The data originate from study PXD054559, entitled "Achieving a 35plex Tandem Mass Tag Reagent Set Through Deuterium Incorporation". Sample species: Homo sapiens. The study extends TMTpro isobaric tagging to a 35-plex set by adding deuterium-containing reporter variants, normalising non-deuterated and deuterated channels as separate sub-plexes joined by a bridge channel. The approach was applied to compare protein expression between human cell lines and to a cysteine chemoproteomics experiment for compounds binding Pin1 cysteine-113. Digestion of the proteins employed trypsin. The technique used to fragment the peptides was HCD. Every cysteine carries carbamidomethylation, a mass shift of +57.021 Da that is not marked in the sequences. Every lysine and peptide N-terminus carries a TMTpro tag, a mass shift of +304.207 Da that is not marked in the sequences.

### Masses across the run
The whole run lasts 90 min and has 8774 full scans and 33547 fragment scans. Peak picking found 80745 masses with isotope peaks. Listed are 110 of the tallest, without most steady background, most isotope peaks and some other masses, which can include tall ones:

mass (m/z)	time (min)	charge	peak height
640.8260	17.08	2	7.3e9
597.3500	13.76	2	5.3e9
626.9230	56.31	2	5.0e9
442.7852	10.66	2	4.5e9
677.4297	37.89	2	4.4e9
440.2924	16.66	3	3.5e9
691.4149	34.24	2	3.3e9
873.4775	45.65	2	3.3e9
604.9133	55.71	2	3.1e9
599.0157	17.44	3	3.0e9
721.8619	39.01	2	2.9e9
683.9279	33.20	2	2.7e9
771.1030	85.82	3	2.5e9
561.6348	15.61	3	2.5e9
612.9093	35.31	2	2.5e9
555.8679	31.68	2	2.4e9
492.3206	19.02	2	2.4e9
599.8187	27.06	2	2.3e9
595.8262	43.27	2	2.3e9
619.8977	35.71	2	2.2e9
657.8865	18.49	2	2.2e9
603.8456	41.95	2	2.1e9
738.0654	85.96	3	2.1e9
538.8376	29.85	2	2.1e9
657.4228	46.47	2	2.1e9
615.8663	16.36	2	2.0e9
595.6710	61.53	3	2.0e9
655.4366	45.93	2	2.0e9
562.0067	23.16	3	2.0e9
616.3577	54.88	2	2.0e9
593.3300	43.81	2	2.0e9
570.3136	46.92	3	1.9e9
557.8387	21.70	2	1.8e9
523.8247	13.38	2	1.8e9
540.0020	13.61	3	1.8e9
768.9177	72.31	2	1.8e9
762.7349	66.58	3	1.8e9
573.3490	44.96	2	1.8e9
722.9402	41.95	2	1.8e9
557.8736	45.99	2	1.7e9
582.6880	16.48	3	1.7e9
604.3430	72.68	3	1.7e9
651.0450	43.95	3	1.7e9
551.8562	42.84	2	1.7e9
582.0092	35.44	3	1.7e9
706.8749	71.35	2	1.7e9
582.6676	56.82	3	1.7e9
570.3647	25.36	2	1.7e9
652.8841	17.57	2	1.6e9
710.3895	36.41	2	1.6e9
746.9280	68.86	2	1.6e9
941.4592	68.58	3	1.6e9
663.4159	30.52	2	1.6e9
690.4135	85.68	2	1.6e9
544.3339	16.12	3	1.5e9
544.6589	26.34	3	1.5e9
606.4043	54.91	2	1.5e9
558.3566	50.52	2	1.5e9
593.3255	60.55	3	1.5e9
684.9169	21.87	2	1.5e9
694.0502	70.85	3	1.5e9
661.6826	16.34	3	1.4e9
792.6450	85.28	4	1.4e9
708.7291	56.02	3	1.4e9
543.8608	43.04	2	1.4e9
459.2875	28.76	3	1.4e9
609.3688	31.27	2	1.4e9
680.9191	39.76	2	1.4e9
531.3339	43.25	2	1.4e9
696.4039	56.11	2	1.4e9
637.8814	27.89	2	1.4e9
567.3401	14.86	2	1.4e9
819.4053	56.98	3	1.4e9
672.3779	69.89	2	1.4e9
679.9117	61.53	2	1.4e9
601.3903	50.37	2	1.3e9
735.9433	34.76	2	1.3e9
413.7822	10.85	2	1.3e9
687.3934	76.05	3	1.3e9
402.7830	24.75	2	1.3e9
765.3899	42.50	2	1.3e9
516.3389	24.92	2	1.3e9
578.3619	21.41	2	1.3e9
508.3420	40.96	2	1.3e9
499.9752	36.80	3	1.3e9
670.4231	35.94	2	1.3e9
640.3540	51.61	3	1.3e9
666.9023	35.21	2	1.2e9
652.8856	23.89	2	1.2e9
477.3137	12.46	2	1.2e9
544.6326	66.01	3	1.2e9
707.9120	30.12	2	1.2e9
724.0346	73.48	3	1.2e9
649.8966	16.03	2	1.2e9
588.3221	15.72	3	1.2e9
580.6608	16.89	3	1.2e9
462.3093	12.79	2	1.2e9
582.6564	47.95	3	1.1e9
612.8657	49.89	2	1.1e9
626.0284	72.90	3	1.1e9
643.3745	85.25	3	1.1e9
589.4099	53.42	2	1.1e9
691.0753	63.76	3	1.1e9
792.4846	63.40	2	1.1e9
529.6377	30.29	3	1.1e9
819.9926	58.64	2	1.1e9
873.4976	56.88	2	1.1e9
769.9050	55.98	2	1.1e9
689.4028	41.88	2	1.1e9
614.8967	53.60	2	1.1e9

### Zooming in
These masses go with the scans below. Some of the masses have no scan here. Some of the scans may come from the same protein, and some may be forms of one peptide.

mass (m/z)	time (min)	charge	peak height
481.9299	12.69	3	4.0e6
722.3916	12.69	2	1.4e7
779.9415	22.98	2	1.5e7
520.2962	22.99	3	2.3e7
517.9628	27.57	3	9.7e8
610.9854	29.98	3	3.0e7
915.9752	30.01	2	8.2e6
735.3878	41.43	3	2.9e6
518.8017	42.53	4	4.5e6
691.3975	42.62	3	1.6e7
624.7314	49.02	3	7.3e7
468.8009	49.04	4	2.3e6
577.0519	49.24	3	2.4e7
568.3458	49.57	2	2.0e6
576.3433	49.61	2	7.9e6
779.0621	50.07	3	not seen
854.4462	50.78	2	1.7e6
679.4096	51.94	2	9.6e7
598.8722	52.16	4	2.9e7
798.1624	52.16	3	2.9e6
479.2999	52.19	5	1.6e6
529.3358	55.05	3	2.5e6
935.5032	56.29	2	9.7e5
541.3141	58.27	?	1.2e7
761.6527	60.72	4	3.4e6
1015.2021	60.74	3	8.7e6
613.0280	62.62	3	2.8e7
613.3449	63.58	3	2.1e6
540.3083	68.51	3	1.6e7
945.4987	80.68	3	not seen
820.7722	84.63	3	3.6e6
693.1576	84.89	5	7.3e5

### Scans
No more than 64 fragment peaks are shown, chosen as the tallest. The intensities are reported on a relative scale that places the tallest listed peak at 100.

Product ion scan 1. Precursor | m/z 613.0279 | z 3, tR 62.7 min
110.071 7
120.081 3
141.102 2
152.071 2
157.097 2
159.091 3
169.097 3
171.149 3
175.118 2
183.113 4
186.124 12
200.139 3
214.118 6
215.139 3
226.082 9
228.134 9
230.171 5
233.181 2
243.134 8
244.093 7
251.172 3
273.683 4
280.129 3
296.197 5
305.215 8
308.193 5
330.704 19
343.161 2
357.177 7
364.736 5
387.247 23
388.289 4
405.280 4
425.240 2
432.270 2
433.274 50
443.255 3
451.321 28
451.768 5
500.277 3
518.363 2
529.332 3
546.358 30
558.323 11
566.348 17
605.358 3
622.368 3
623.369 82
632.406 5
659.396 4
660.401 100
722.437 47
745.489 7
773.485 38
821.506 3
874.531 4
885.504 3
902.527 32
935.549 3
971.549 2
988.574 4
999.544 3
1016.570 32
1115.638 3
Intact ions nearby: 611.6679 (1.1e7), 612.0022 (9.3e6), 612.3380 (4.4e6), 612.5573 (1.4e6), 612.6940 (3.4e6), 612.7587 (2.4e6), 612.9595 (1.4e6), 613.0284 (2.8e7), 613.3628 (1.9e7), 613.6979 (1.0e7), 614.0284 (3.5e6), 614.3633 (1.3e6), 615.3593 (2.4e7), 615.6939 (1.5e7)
Assigned peaks: y1 451.321; y2 566.348; y3 623.369; y4 722.437; y5 821.506; y6 935.549; b1 433.274; b2 546.358; b3 660.401; b4 773.485; b5 902.527; b6 1016.570; b7 1115.638; y3-18 605.358; b2-17 529.332; b5-17 885.504; b6-17 999.544; a1 405.280; a2 518.363; a3 632.406; a4 745.489; a5 874.531; a6 988.574; VG internal 157.097; NV-28 internal 186.124; LN-28 internal 200.139; NV internal 214.118; LE-28 internal 215.139; EN-18 internal 226.082; LN internal 228.134; LE internal 243.134; EN internal 244.093; ENV internal 343.161; NLE internal 357.177; intact tag 305.215
Proposed peptide: QLNLENVVGDK (almost certain, 99%)

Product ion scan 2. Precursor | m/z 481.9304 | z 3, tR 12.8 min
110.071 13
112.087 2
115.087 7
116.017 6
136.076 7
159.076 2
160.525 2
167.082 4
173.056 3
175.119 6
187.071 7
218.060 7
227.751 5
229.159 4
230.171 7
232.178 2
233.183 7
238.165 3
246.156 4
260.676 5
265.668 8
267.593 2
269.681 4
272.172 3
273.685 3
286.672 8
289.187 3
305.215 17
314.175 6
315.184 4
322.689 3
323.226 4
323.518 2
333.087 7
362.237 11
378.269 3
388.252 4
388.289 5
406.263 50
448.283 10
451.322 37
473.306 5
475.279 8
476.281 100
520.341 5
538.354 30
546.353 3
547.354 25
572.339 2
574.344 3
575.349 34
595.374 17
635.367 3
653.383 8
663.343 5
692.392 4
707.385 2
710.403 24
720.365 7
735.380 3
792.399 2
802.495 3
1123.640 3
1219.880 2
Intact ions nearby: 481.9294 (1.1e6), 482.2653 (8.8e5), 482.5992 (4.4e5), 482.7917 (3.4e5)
Assigned peaks: y1 451.322; y2 538.354; y2^2 269.681; y3 595.374; b1 406.263; b3 663.343; b4 720.365; y2-18 520.341; y2-18^2 260.676; y3-18^2 289.187; y4-17 707.385; a1 378.269; intact tag 305.215
Proposed peptide: TPCGEGSK (almost certain, 98%)

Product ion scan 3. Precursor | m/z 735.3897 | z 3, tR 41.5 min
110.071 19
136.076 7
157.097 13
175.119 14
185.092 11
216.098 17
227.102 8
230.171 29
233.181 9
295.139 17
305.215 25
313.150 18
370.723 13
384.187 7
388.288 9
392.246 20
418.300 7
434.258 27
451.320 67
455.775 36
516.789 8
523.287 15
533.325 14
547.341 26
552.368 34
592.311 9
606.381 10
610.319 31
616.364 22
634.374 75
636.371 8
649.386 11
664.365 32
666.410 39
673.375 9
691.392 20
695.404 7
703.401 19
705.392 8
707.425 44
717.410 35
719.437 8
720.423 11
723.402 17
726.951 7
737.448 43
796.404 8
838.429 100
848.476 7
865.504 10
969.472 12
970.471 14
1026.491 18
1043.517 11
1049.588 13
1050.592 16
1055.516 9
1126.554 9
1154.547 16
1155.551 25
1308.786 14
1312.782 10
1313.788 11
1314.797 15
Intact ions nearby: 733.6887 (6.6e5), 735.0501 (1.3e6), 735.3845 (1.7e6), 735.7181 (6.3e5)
Assigned peaks: y1 451.320; y2 552.368; y3 666.410; y4 737.448; y5 865.504; y7 1049.588; b1 392.246; b2 523.287; b3 610.319; b4 723.402; b5 838.429; b6 969.472; b7 1026.491; b8 1154.547; y3-17 649.386; y4-18 719.437; y4-17 720.423; y5-17 848.476; y7-17^2 516.789; b3-18 592.311; b4-18 705.392; a4 695.404; a8 1126.554; QPS-18 internal 295.139; QPS internal 313.150; PSQA internal 384.187; intact tag 305.215; b6 13C 970.471; y7 13C 1050.592; b8 13C 1155.551
Proposed peptide: SMSLDMGQPSQANTK picked at isotope +1 (highly likely, 90%)

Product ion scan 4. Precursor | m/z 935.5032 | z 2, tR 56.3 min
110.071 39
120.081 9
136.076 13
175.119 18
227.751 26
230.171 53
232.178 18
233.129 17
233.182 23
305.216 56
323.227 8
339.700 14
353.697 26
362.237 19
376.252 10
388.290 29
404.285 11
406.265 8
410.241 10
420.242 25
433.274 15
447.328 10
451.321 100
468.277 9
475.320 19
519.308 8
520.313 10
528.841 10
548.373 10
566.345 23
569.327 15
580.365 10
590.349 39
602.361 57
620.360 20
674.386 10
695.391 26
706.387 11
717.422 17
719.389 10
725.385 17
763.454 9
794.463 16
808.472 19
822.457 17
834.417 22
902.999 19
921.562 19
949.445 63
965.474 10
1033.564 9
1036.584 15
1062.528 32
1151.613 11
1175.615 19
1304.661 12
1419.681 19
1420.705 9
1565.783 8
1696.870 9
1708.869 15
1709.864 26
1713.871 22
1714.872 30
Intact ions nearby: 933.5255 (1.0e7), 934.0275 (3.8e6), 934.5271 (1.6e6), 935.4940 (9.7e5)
Assigned peaks: y1 451.321; y2 566.345; y3 695.391; y4 808.472; y5 921.562; y6 1036.584; y7 1151.613; b1 362.237; b2 475.320; b3 590.349; b4 719.389; b5 834.417; b6 949.445; b7 1062.528; b8 1175.615; b9 1304.661; b10 1419.681; a2 447.328; intact tag 305.216
Proposed peptide: GIDEDDLLEDK (almost certain, 99%)

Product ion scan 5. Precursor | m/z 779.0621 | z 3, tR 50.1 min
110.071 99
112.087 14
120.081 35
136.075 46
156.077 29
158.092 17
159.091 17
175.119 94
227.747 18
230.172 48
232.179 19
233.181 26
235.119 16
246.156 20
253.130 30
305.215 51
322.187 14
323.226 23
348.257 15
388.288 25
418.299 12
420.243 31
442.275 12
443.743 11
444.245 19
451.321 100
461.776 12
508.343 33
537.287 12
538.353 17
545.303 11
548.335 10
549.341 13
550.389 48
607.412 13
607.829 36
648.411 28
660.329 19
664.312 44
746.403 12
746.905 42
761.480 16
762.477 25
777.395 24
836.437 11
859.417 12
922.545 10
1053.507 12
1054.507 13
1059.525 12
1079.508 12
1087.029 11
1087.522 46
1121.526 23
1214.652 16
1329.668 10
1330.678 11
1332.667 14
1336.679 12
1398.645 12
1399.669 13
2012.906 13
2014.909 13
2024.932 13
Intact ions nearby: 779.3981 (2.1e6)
Assigned peaks: y1 175.119; y4 922.545; y4^2 461.776; y6 1214.652; y6^2 607.829; y7 1329.668; y10^2 836.437; b1 420.243; b3 664.312; b4 777.395; b7 1121.526; y1-17 158.092; imm R-17 112.087; imm Y 136.075; imm W 159.091; intact tag 305.215; y7 13C 1330.678
Proposed peptide: DEDLTQDYEEWKR (almost certain, 99%)

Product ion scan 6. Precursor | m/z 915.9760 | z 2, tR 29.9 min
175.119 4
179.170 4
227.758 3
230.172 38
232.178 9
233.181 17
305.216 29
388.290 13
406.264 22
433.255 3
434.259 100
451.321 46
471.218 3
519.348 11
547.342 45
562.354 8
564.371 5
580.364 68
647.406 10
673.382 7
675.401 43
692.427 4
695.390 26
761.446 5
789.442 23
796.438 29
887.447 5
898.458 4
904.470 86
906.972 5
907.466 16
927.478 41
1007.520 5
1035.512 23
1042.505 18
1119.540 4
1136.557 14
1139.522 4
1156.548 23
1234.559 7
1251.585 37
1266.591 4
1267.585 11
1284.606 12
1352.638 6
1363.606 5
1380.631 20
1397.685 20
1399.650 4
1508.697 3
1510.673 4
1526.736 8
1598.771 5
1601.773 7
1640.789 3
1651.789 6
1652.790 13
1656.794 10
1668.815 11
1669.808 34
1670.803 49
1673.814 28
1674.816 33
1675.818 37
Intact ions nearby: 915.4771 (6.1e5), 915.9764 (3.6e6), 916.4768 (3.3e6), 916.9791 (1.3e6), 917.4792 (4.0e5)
Assigned peaks: y1 451.321; y2 580.364; y3 695.390; y4 796.438; y5 927.478; y6 1042.505; y7 1156.548; y8 1284.606; y9 1397.685; b1 434.259; b2 547.342; b3 675.401; b4 789.442; b5 904.470; b6 1035.512; b7 1136.557; b8 1251.585; b9 1380.631; y2-18 562.354; y7-17 1139.522; y8-18 1266.591; y8-17 1267.585; b5-17 887.447; b7-17 1119.540; b8-17 1234.559; b9-17 1363.606; a1 406.264; a2 519.348; a3 647.406; a4 761.446; a6 1007.520; a9 1352.638; precursor-18^2 906.972; precursor-17^2 907.466; LQND internal 471.218; intact tag 305.216
Proposed peptide: ELQNDMTDEK (almost certain, 99%)

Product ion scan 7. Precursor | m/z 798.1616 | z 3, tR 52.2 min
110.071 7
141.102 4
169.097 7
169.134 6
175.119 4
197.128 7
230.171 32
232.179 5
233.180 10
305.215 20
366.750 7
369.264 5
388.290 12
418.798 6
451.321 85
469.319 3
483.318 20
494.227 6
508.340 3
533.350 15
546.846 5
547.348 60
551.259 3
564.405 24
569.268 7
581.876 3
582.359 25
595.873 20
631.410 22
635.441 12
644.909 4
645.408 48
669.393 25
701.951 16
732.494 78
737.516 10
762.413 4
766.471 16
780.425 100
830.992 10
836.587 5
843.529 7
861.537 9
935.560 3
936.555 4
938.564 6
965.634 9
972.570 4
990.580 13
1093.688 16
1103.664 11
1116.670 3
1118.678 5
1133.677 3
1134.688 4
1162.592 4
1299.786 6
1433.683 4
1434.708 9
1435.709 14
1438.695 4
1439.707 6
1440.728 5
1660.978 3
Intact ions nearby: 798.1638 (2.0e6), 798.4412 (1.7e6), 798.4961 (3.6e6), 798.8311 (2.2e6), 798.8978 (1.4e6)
Assigned peaks: y1 451.321; y2 564.405; y3 635.441; y4 732.494; y4^2 366.750; y5 861.537; y6 990.580; y7 1103.664; y9 1299.786; b1 737.516; b1^2 369.264; b2 836.587; b2^2 418.798; b3 965.634; b3^2 483.318; b4 1093.688; b4^2 547.348; b5^2 595.873; b6^2 645.408; b7^2 701.951; b8^2 766.471; b9 1660.978; b9^2 830.992; y5-18 843.529; y6-18 972.570; PA-28 internal 141.102; PA internal 169.097; PV-28 internal 169.134; PV internal 197.128; intact tag 305.215
Proposed peptide: KVEQPVIEEPALK (almost certain, 99%)

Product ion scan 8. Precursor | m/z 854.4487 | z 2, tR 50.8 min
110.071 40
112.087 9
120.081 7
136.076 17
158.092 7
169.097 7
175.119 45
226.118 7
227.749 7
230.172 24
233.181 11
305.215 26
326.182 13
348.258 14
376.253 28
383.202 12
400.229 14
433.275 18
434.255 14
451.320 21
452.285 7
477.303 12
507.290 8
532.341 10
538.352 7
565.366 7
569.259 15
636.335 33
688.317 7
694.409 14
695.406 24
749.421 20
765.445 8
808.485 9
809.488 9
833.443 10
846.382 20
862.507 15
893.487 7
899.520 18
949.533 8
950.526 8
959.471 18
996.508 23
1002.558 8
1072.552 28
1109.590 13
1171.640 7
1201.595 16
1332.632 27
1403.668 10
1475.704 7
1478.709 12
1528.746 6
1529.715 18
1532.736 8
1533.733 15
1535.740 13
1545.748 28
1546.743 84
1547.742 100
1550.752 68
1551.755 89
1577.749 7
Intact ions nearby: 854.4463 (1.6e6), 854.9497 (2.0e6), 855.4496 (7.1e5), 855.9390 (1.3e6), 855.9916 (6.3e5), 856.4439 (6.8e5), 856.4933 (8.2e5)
Assigned peaks: y1 175.119; y4 400.229; y6 688.317; y8 846.382; y9 959.471; y10 1072.552; y11 1201.595; y12 1332.632; b1 376.253; b2 507.290; b3 636.335; b4 749.421; b5 862.507; b6 949.533; y1-17 158.092; y3-17 326.182; y4-17 383.202; b7-18 1002.558; a1 348.258; GPA internal 226.118; imm R-17 112.087; intact tag 305.215
Proposed peptide: AMELLSACQGPAR (almost certain, 99%)

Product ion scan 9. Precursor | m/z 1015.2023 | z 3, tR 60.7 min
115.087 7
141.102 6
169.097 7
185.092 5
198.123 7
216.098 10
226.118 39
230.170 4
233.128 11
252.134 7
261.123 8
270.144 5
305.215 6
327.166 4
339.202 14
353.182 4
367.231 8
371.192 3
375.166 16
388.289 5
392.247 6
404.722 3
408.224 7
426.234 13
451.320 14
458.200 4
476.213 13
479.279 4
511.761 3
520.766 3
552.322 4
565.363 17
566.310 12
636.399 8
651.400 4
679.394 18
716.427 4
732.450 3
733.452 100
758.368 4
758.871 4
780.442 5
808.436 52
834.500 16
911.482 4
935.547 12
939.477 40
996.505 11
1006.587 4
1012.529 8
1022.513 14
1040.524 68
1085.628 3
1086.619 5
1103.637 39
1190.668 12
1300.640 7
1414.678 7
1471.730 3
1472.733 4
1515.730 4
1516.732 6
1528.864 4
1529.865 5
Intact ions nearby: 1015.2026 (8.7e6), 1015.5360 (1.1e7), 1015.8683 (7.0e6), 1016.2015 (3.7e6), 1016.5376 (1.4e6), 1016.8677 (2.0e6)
Assigned peaks: y1 451.320; y2 565.363; y3 636.399; y4 733.452; y4^2 367.231; y5 834.500; y6 935.547; y7 1006.587; y8 1103.637; y8^2 552.322; y9 1190.668; y12 1528.864; b1 392.247; b2 479.279; b3 566.310; b4 679.394; b5 808.436; b6 939.477; b7 1040.524; b9 1300.640; b10 1414.678; b11 1515.730; y4-17 716.427; y8-18 1085.628; y8-17 1086.619; b7-18 1022.513; a4 651.400; a5 780.442; a6 911.482; a7 1012.529; PA-28 internal 141.102; PA internal 169.097; SP internal 185.092; PQ-28 internal 198.123; NT internal 216.098; PQ internal 226.118; PY-28 internal 233.128; PAT-18 internal 252.134; PY internal 261.123; PAT internal 270.144; TPQ internal 327.166; PQL internal 339.202; PATT internal 371.192; PYN internal 375.166; PQLS internal 426.234; TPYN internal 476.213; intact tag 305.215; b11 13C 1516.732; y12 13C 1529.865
Proposed peptide: SSSLEMTPYNTPQLSPATTPANK (almost certain, 99%)

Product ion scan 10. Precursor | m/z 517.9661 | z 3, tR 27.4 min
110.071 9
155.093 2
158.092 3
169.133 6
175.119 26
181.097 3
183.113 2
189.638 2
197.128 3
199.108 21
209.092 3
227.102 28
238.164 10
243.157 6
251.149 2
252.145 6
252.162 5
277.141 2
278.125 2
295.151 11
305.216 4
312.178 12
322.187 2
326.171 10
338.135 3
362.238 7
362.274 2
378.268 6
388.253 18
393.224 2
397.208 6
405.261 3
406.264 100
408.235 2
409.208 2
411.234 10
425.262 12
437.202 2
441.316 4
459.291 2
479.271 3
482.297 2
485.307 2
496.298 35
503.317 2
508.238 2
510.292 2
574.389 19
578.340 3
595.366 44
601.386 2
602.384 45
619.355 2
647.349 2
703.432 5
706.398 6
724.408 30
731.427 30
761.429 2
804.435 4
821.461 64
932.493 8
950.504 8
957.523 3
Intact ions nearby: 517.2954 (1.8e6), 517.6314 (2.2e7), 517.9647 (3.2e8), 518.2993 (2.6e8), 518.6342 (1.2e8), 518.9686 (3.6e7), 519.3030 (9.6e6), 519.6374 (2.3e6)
Assigned peaks: y1 175.119; y2 312.178; y3 425.262; y4 496.298; y5 595.366; y6 724.408; y7 821.461; y7^2 411.234; y8 950.504; b1 406.264; b2 503.317; b3 602.384; b4 731.427; b6 957.523; y1-17 158.092; y2-17 295.151; y3-17 408.235; y4-17 479.271; y5-17 578.340; y6-18 706.398; y7-17 804.435; y8-18 932.493; b2-18 485.307; a1 378.268; a3 574.389; a4 703.432; PV-28 internal 169.133; PV internal 197.128; EP-28 internal 199.108; EP-18 internal 209.092; EP internal 227.102; IH internal 251.149; AIH internal 322.187; PVE internal 326.171; PEVA internal 397.208; PEVAI internal 510.292; PEVAIH internal 647.349; imm H 110.071; intact tag 305.216
Proposed peptide: TPVEPEVAIHR (almost certain, 99%)

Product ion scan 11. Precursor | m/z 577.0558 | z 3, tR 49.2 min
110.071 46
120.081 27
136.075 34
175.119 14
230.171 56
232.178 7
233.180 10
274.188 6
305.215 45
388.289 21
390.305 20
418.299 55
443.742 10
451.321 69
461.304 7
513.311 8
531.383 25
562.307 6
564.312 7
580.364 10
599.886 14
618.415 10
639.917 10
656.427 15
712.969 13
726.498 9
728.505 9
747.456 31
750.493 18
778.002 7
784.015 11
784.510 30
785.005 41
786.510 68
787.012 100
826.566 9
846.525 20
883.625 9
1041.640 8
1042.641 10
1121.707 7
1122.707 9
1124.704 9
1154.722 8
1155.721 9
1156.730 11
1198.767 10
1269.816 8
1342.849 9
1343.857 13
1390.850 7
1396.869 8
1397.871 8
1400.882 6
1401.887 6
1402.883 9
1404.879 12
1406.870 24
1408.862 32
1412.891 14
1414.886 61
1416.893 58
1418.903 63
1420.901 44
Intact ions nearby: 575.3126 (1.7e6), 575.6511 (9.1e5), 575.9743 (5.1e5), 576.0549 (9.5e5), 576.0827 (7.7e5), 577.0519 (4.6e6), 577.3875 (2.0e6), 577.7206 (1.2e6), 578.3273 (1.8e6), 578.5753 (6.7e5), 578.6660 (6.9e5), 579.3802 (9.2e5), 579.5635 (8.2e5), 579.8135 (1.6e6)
Assigned peaks: y1 451.321; y2 883.625; y5 1198.767; y5^2 599.886; y6^2 656.427; b1 418.299; b2 531.383; b3 618.415; b4 747.456; b5 846.525; b6^2 639.917; a1 390.305; intact tag 305.215
Proposed peptide: LLSEVKK (highly likely, 90%)

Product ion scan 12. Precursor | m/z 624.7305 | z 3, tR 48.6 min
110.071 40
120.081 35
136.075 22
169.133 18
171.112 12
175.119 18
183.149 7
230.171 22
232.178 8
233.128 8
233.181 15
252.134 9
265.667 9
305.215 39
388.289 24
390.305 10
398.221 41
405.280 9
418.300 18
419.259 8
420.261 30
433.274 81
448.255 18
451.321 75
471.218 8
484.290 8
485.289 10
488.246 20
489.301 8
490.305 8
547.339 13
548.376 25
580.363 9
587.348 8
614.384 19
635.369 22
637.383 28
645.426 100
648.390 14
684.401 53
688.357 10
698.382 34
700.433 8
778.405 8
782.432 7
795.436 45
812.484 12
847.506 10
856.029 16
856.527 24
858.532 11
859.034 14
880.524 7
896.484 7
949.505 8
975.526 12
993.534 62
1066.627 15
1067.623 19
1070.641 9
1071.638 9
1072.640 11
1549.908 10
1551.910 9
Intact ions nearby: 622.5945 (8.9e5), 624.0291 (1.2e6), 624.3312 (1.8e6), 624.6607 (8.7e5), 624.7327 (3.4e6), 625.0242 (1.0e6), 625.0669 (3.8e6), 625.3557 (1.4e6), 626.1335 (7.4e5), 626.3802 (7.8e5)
Assigned peaks: y1 451.321; y2 548.376; y3 645.426; b1 418.300; b2 547.339; b3 648.390; b5^2 614.384; a1 390.305; imm F 120.081; intact tag 305.215
Proposed peptide: LETFKPPK (almost certain, 99%)

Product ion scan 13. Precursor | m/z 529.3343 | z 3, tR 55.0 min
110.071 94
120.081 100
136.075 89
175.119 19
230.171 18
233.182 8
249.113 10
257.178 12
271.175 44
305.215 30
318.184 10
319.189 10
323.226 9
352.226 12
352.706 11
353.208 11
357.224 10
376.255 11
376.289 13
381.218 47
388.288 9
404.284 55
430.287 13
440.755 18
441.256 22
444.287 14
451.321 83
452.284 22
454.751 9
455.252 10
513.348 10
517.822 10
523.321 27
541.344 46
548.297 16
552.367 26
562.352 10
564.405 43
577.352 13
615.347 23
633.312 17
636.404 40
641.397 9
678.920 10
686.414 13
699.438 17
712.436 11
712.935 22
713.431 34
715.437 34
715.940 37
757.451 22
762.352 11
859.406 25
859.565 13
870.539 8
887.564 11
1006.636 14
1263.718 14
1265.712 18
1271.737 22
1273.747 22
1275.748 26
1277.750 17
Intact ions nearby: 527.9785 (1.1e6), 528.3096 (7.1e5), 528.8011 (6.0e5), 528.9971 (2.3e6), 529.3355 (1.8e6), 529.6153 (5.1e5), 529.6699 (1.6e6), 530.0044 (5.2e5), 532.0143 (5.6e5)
Assigned peaks: y1 451.321; y2 552.367; y3 699.438; b3^2 352.226; b5 887.564; b5^2 444.287; b6^2 517.822; b3-17 686.414; b4-17 757.451; b5-17 870.539; a5 859.565; imm F 120.081; intact tag 305.215
Proposed peptide: RLEALFTK (highly likely, 95%)

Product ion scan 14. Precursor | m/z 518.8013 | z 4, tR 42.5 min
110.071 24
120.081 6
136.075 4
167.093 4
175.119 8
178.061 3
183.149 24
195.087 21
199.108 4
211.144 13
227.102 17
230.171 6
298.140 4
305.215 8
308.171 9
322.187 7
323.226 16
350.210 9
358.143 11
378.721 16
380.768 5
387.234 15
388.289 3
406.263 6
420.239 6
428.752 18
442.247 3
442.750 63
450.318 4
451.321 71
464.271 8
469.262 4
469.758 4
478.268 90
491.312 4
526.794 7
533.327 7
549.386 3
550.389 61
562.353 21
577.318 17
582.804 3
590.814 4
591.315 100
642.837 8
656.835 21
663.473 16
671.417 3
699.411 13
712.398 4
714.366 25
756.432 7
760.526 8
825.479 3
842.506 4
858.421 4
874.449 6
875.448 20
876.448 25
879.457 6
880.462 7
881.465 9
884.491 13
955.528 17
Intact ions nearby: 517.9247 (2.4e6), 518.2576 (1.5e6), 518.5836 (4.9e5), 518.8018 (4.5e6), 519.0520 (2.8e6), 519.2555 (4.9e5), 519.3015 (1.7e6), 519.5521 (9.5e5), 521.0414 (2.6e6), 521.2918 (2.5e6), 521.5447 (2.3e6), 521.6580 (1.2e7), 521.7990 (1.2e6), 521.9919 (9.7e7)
Assigned peaks: y1 451.321; y2 550.389; y3 663.473; y4 760.526; y4^2 380.768; b2 491.312; b3 562.353; b4 699.411; b4^2 350.210; b5 756.432; b5^2 378.721; b6 884.491; b6^2 442.750; b7 955.528; b7^2 478.268; b8^2 526.794; b9^2 591.315; b10^2 656.835; b7-18^2 469.262; b7-17^2 469.758; b9-17^2 582.804; a4 671.417; HG-28 internal 167.093; PL-28 internal 183.149; HG internal 195.087; PE-28 internal 199.108; PL internal 211.144; PE internal 227.102; APE internal 298.140; VAH internal 308.171; PEM internal 358.143; imm H 110.071; intact tag 305.215
Proposed peptide: SVAHGQAPEMPLVK (almost certain, 99%)

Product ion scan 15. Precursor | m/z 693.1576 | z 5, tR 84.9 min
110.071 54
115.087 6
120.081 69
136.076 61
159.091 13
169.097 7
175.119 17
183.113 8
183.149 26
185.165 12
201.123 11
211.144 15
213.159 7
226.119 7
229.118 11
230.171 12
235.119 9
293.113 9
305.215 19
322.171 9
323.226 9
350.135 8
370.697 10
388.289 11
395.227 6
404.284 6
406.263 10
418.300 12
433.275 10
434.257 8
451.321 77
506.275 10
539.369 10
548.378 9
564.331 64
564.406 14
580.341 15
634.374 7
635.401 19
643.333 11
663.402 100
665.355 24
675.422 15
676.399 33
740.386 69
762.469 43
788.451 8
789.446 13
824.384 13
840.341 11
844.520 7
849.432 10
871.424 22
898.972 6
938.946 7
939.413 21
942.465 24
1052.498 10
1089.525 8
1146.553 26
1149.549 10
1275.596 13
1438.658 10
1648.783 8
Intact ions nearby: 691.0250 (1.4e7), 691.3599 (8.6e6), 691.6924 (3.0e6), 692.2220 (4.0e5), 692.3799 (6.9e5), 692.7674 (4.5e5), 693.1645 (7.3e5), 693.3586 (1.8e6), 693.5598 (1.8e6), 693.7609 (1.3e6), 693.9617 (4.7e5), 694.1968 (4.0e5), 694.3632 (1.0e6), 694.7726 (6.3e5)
Assigned peaks: y1 175.119; y4 506.275; y5 643.333; y5^2 322.171; y6 740.386; y6^2 370.697; y7 871.424; y8 942.465; y9 1089.525; y10 1146.553; y11 1275.596; y12 1438.658; y14 1648.783; b1 406.263; b3 564.331; b4 663.402; b5 762.469; a4 635.401; VT-18 internal 183.113; PI-28 internal 183.149; VL-28 internal 185.165; VT internal 201.123; PI internal 211.144; VL internal 213.159; LD internal 229.118; PH internal 235.119; YE internal 293.113; YEG internal 350.135; imm H 110.071; imm F 120.081; imm Y 136.076; intact tag 305.215
Proposed peptide: TTGVVLDSGDGVTHAVPIYEGFAMPHSIMR (almost certain, 99%)

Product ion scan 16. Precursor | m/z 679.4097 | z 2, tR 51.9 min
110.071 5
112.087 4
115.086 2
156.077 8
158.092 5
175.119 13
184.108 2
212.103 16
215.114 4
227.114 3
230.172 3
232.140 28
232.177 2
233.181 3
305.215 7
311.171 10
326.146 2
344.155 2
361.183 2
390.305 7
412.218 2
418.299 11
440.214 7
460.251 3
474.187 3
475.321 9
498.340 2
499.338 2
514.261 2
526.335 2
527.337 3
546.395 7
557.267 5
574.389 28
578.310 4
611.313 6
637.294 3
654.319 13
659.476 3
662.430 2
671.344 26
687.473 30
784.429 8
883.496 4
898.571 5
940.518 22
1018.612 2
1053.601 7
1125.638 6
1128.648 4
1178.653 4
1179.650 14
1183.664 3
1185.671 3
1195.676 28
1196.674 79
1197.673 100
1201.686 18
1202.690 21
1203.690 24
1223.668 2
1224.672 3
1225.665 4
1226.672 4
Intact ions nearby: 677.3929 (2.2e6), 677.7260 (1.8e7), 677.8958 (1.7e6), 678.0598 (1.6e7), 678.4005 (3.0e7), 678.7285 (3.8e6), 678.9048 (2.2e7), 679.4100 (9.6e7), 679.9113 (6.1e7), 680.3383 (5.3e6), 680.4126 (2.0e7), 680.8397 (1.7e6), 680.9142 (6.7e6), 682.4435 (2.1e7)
Assigned peaks: y1 175.119; y2 232.140; y3 361.183; y4 460.251; y6 671.344; y7 784.429; y8 883.496; y9 940.518; b1 418.299; b2 475.321; b3 574.389; b4 687.473; b6 898.571; y1-17 158.092; y2-17 215.114; y3-17 344.155; y5-17 557.267; y6-17 654.319; a1 390.305; a3 546.395; a4 659.476; PNV internal 311.171; PNVE internal 440.214; imm R-17 112.087; intact tag 305.215
Proposed peptide: LGVIPNVEGR (almost certain, 99%)

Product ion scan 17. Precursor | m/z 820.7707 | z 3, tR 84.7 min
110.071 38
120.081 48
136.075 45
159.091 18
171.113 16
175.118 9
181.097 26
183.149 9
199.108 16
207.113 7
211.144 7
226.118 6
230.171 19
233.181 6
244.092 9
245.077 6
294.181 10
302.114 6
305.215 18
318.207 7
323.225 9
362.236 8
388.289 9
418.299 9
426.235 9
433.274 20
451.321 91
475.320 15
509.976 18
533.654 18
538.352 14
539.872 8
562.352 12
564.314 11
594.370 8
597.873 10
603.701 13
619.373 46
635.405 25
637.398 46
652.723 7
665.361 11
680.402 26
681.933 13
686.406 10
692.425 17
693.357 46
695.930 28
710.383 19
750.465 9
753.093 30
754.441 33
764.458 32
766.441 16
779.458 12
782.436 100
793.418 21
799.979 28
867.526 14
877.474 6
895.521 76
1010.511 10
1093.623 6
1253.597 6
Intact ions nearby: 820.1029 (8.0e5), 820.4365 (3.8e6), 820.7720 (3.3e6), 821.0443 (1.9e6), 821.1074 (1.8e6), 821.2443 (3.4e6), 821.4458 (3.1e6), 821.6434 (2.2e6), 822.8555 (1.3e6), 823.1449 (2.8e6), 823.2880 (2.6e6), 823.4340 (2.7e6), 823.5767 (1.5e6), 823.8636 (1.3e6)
Assigned peaks: y1 451.321; y2 637.398; y3 766.441; y5 1010.511; y7 1253.597; b1 362.236; b2 475.320; b3 562.352; b4 619.373; b5 782.436; b6 895.521; b8 1093.623; y4-18 877.474; a5 754.441; a6 867.526; PTLN internal 426.235; imm Y 136.075; imm W 159.091; intact tag 305.215
Proposed peptide: GISGYLPTLNEDEEWK picked at isotope +1 (almost certain, 99%)

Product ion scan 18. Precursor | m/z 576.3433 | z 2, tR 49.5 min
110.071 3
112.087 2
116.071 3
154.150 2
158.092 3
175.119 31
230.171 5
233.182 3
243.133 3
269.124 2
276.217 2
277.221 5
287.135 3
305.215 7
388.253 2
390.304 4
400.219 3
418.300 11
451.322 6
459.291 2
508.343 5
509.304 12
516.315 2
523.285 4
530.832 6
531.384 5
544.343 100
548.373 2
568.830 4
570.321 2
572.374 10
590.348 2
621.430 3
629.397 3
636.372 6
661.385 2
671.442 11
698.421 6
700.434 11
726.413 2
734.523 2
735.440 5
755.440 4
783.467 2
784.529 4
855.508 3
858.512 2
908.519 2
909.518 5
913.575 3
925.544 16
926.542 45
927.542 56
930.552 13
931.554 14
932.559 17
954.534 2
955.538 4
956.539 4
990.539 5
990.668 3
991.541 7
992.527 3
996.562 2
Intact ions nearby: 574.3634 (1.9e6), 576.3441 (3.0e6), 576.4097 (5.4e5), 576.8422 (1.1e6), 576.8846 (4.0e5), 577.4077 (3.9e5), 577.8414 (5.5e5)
Assigned peaks: y1 175.119; y4 516.315; y5 629.397; y6 700.434; b2 523.285; b3 636.372; b4 735.440; y1-17 158.092; y2-17 287.135; y3-17 400.219; b2-64 459.291; b3-64 572.374; b4-64 671.442; b5-64 784.529; precursor-64^2 544.343; imm R-17 112.087; intact tag 305.215
Proposed peptide: M[Oxidation]ALVLER (highly likely, 90%)

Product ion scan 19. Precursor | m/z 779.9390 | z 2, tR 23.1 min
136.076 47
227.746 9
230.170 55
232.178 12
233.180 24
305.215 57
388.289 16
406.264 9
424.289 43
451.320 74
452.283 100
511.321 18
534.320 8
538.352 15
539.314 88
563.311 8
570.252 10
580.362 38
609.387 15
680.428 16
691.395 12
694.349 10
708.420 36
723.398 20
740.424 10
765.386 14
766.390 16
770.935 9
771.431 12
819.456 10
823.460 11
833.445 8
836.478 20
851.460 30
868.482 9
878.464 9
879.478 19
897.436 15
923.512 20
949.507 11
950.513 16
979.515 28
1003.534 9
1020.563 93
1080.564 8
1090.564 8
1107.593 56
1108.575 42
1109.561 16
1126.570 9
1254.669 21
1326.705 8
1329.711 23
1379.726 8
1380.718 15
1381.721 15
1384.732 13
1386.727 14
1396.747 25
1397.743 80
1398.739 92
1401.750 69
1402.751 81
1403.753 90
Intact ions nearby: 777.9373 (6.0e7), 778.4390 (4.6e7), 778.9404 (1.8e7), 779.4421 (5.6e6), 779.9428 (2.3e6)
Assigned peaks: y1 451.320; y2 580.362; y3 708.420; y4 836.478; y5 923.512; y6 1020.563; y7 1107.593; b1 452.283; b2 539.314; b4 723.398; b5 851.460; b6 979.515; y3-17 691.395; y4-17 819.456; y6-17 1003.534; b5-18 833.445; a1 424.289; a2 511.321; a5 823.460; precursor-18^2 770.935; precursor-17^2 771.431; PSQQE internal 570.252; intact tag 305.215
Proposed peptide: FSPSQQEK (almost certain, 99%)

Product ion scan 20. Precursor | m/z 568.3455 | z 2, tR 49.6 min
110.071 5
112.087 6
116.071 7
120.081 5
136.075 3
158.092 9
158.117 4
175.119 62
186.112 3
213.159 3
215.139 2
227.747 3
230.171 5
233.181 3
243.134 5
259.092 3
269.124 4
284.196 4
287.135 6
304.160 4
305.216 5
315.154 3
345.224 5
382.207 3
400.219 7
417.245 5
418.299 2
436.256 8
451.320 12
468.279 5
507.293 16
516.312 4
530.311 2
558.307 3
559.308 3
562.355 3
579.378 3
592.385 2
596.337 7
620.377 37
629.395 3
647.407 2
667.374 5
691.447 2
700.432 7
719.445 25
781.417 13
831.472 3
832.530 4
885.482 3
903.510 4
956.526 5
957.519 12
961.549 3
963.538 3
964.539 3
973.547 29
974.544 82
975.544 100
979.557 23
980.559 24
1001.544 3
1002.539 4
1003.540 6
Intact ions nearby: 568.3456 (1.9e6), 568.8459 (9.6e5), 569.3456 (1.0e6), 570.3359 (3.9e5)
Relative to scan 18, the neutral mass is about 16.00 Da lighter. Recurring here: that scan's y1, y4, y5 and y6. Moved by the same mass: scan 18's b2 to 507.293, b3 to 620.377, b4 to 719.445.
Assigned peaks: y1 175.119; y2 304.160; y3 417.245; y4 516.312; y5 629.395; y6 700.432; b1 436.256; b2 507.293; b3 620.377; b4 719.445; b5 832.530; y1-17 158.092; y2-17 287.135; y3-17 400.219; a3 592.385; a4 691.447; ALV internal 284.196; imm R-17 112.087; intact tag 305.216
Proposed peptide: MALVLER (almost certain, 99%)

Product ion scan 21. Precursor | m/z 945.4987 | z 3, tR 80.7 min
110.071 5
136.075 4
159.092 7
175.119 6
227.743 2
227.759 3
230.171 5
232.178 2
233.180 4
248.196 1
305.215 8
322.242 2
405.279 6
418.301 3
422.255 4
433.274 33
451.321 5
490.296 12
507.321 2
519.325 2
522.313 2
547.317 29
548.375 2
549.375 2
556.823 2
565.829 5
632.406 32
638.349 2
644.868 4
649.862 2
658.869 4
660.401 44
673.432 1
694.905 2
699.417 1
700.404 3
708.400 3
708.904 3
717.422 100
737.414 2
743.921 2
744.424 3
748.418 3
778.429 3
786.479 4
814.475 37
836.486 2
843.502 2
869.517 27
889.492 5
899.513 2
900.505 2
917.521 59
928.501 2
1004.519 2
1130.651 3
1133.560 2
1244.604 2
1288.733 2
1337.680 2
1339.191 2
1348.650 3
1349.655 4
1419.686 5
Assigned peaks: y1 175.119; y7 889.492; y8 1004.519; y9 1133.560; y11 1348.650; y12 1419.686; b5 843.502; b5^2 422.255; b7^2 522.313; b8 1130.651; b8^2 565.829; b9^2 658.869; b10^2 708.400; b11^2 743.921; y10-17 1244.604; b8-18^2 556.823; b9-18^2 649.862; b12-18^2 778.429; imm W 159.092; intact tag 305.215; b10^2 13C 708.904; b11^2 13C 744.424; y11 13C 1349.655
Proposed peptide: RPLGDSLSWVASQEDTNCILLR (highly likely, 90%)

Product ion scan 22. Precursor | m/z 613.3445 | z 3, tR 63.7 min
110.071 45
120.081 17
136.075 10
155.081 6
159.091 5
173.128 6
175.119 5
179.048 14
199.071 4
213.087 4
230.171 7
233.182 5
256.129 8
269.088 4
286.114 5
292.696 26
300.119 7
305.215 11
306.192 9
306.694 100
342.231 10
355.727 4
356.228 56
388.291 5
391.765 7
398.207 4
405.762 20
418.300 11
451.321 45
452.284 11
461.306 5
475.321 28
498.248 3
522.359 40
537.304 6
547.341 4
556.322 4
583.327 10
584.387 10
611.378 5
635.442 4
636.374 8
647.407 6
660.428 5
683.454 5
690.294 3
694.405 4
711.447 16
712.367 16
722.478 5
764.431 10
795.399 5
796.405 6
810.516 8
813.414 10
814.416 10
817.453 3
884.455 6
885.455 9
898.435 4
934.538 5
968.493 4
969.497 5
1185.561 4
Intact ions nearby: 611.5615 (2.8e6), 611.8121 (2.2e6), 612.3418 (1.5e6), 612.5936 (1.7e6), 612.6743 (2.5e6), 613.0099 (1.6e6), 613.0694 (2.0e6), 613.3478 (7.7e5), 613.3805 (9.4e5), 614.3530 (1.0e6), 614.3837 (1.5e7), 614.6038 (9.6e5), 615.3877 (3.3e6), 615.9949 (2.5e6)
Assigned peaks: nothing assigned
Proposed peptide: not identified

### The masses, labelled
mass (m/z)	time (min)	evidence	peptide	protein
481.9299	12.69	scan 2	TPCGEGSK	RPS20
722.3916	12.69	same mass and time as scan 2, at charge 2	TPCGEGSK	RPS20
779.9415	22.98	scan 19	FSPSQQEK	GAPVD1
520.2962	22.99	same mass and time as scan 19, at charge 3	FSPSQQEK	GAPVD1
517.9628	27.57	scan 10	TPVEPEVAIHR	RPS20
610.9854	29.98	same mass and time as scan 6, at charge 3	ELQNDMTDEK	UTP20
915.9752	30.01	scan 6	ELQNDMTDEK	UTP20
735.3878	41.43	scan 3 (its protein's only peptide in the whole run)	SMSLDMGQPSQANTK picked at isotope +1	NF1 (rests on one peptide)
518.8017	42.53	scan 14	SVAHGQAPEMPLVK	KNOP1
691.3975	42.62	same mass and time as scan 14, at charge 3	SVAHGQAPEMPLVK	KNOP1
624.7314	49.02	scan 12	LETFKPPK	UTP25
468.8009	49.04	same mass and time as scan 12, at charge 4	LETFKPPK	UTP25
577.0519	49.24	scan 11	LLSEVKK	ACTR1A (or a close relative)
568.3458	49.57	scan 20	MALVLER	TKFC
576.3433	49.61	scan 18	M[Oxidation]ALVLER	TKFC
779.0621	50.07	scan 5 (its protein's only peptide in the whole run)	DEDLTQDYEEWKR	ORC6 (rests on one peptide)
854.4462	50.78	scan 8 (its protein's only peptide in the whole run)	AMELLSACQGPAR	NMT2 (rests on one peptide)
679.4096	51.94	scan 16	LGVIPNVEGR	FDXR
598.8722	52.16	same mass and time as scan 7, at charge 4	KVEQPVIEEPALK	KNOP1
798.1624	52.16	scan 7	KVEQPVIEEPALK	KNOP1
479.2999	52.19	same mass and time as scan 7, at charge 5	KVEQPVIEEPALK	KNOP1
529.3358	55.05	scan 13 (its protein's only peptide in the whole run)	RLEALFTK	BRCA2 (rests on one peptide)
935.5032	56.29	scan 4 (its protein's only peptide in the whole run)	GIDEDDLLEDK	SUPT3H (rests on one peptide)
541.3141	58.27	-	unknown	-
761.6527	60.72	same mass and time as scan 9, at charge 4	SSSLEMTPYNTPQLSPATTPANK	GAPVD1
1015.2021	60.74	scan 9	SSSLEMTPYNTPQLSPATTPANK	GAPVD1
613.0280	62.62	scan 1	QLNLENVVGDK	ORC4
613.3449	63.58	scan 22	unknown	-
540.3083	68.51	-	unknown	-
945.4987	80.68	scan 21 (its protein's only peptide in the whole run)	RPLGDSLSWVASQEDTNCILLR	MIS18A (rests on one peptide)
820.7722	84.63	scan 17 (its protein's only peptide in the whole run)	GISGYLPTLNEDEEWK picked at isotope +1	AXIN1 (rests on one peptide)
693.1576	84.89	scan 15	TTGVVLDSGDGVTHAVPIYEGFAMPHSIMR	ACTR1A (or a close relative)

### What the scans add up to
- Scans 2 and 10: 2 peptides of Small ribosomal subunit protein uS10 (RPS20, P60866). These scans cover residues 9-19 and 68-75 of its 119 residues.
- Scans 7 and 14: 2 peptides of Lysine-rich nucleolar protein 1 (KNOP1, Q1ED39). These scans cover residues 52-65 and 275-287 of its 458 residues.
- Scans 9 and 19: 2 peptides of GTPase-activating protein and VPS9 domain-containing protein 1 (GAPVD1, Q14C86). These scans cover residues 226-233 and 452-474 of its 1478 residues.
- Scans 11 and 15: 2 peptides of Alpha-centractin (ACTR1A, P61163). These scans cover residues 153-182 and 314-320 of its 376 residues. Each could also come from a close relative.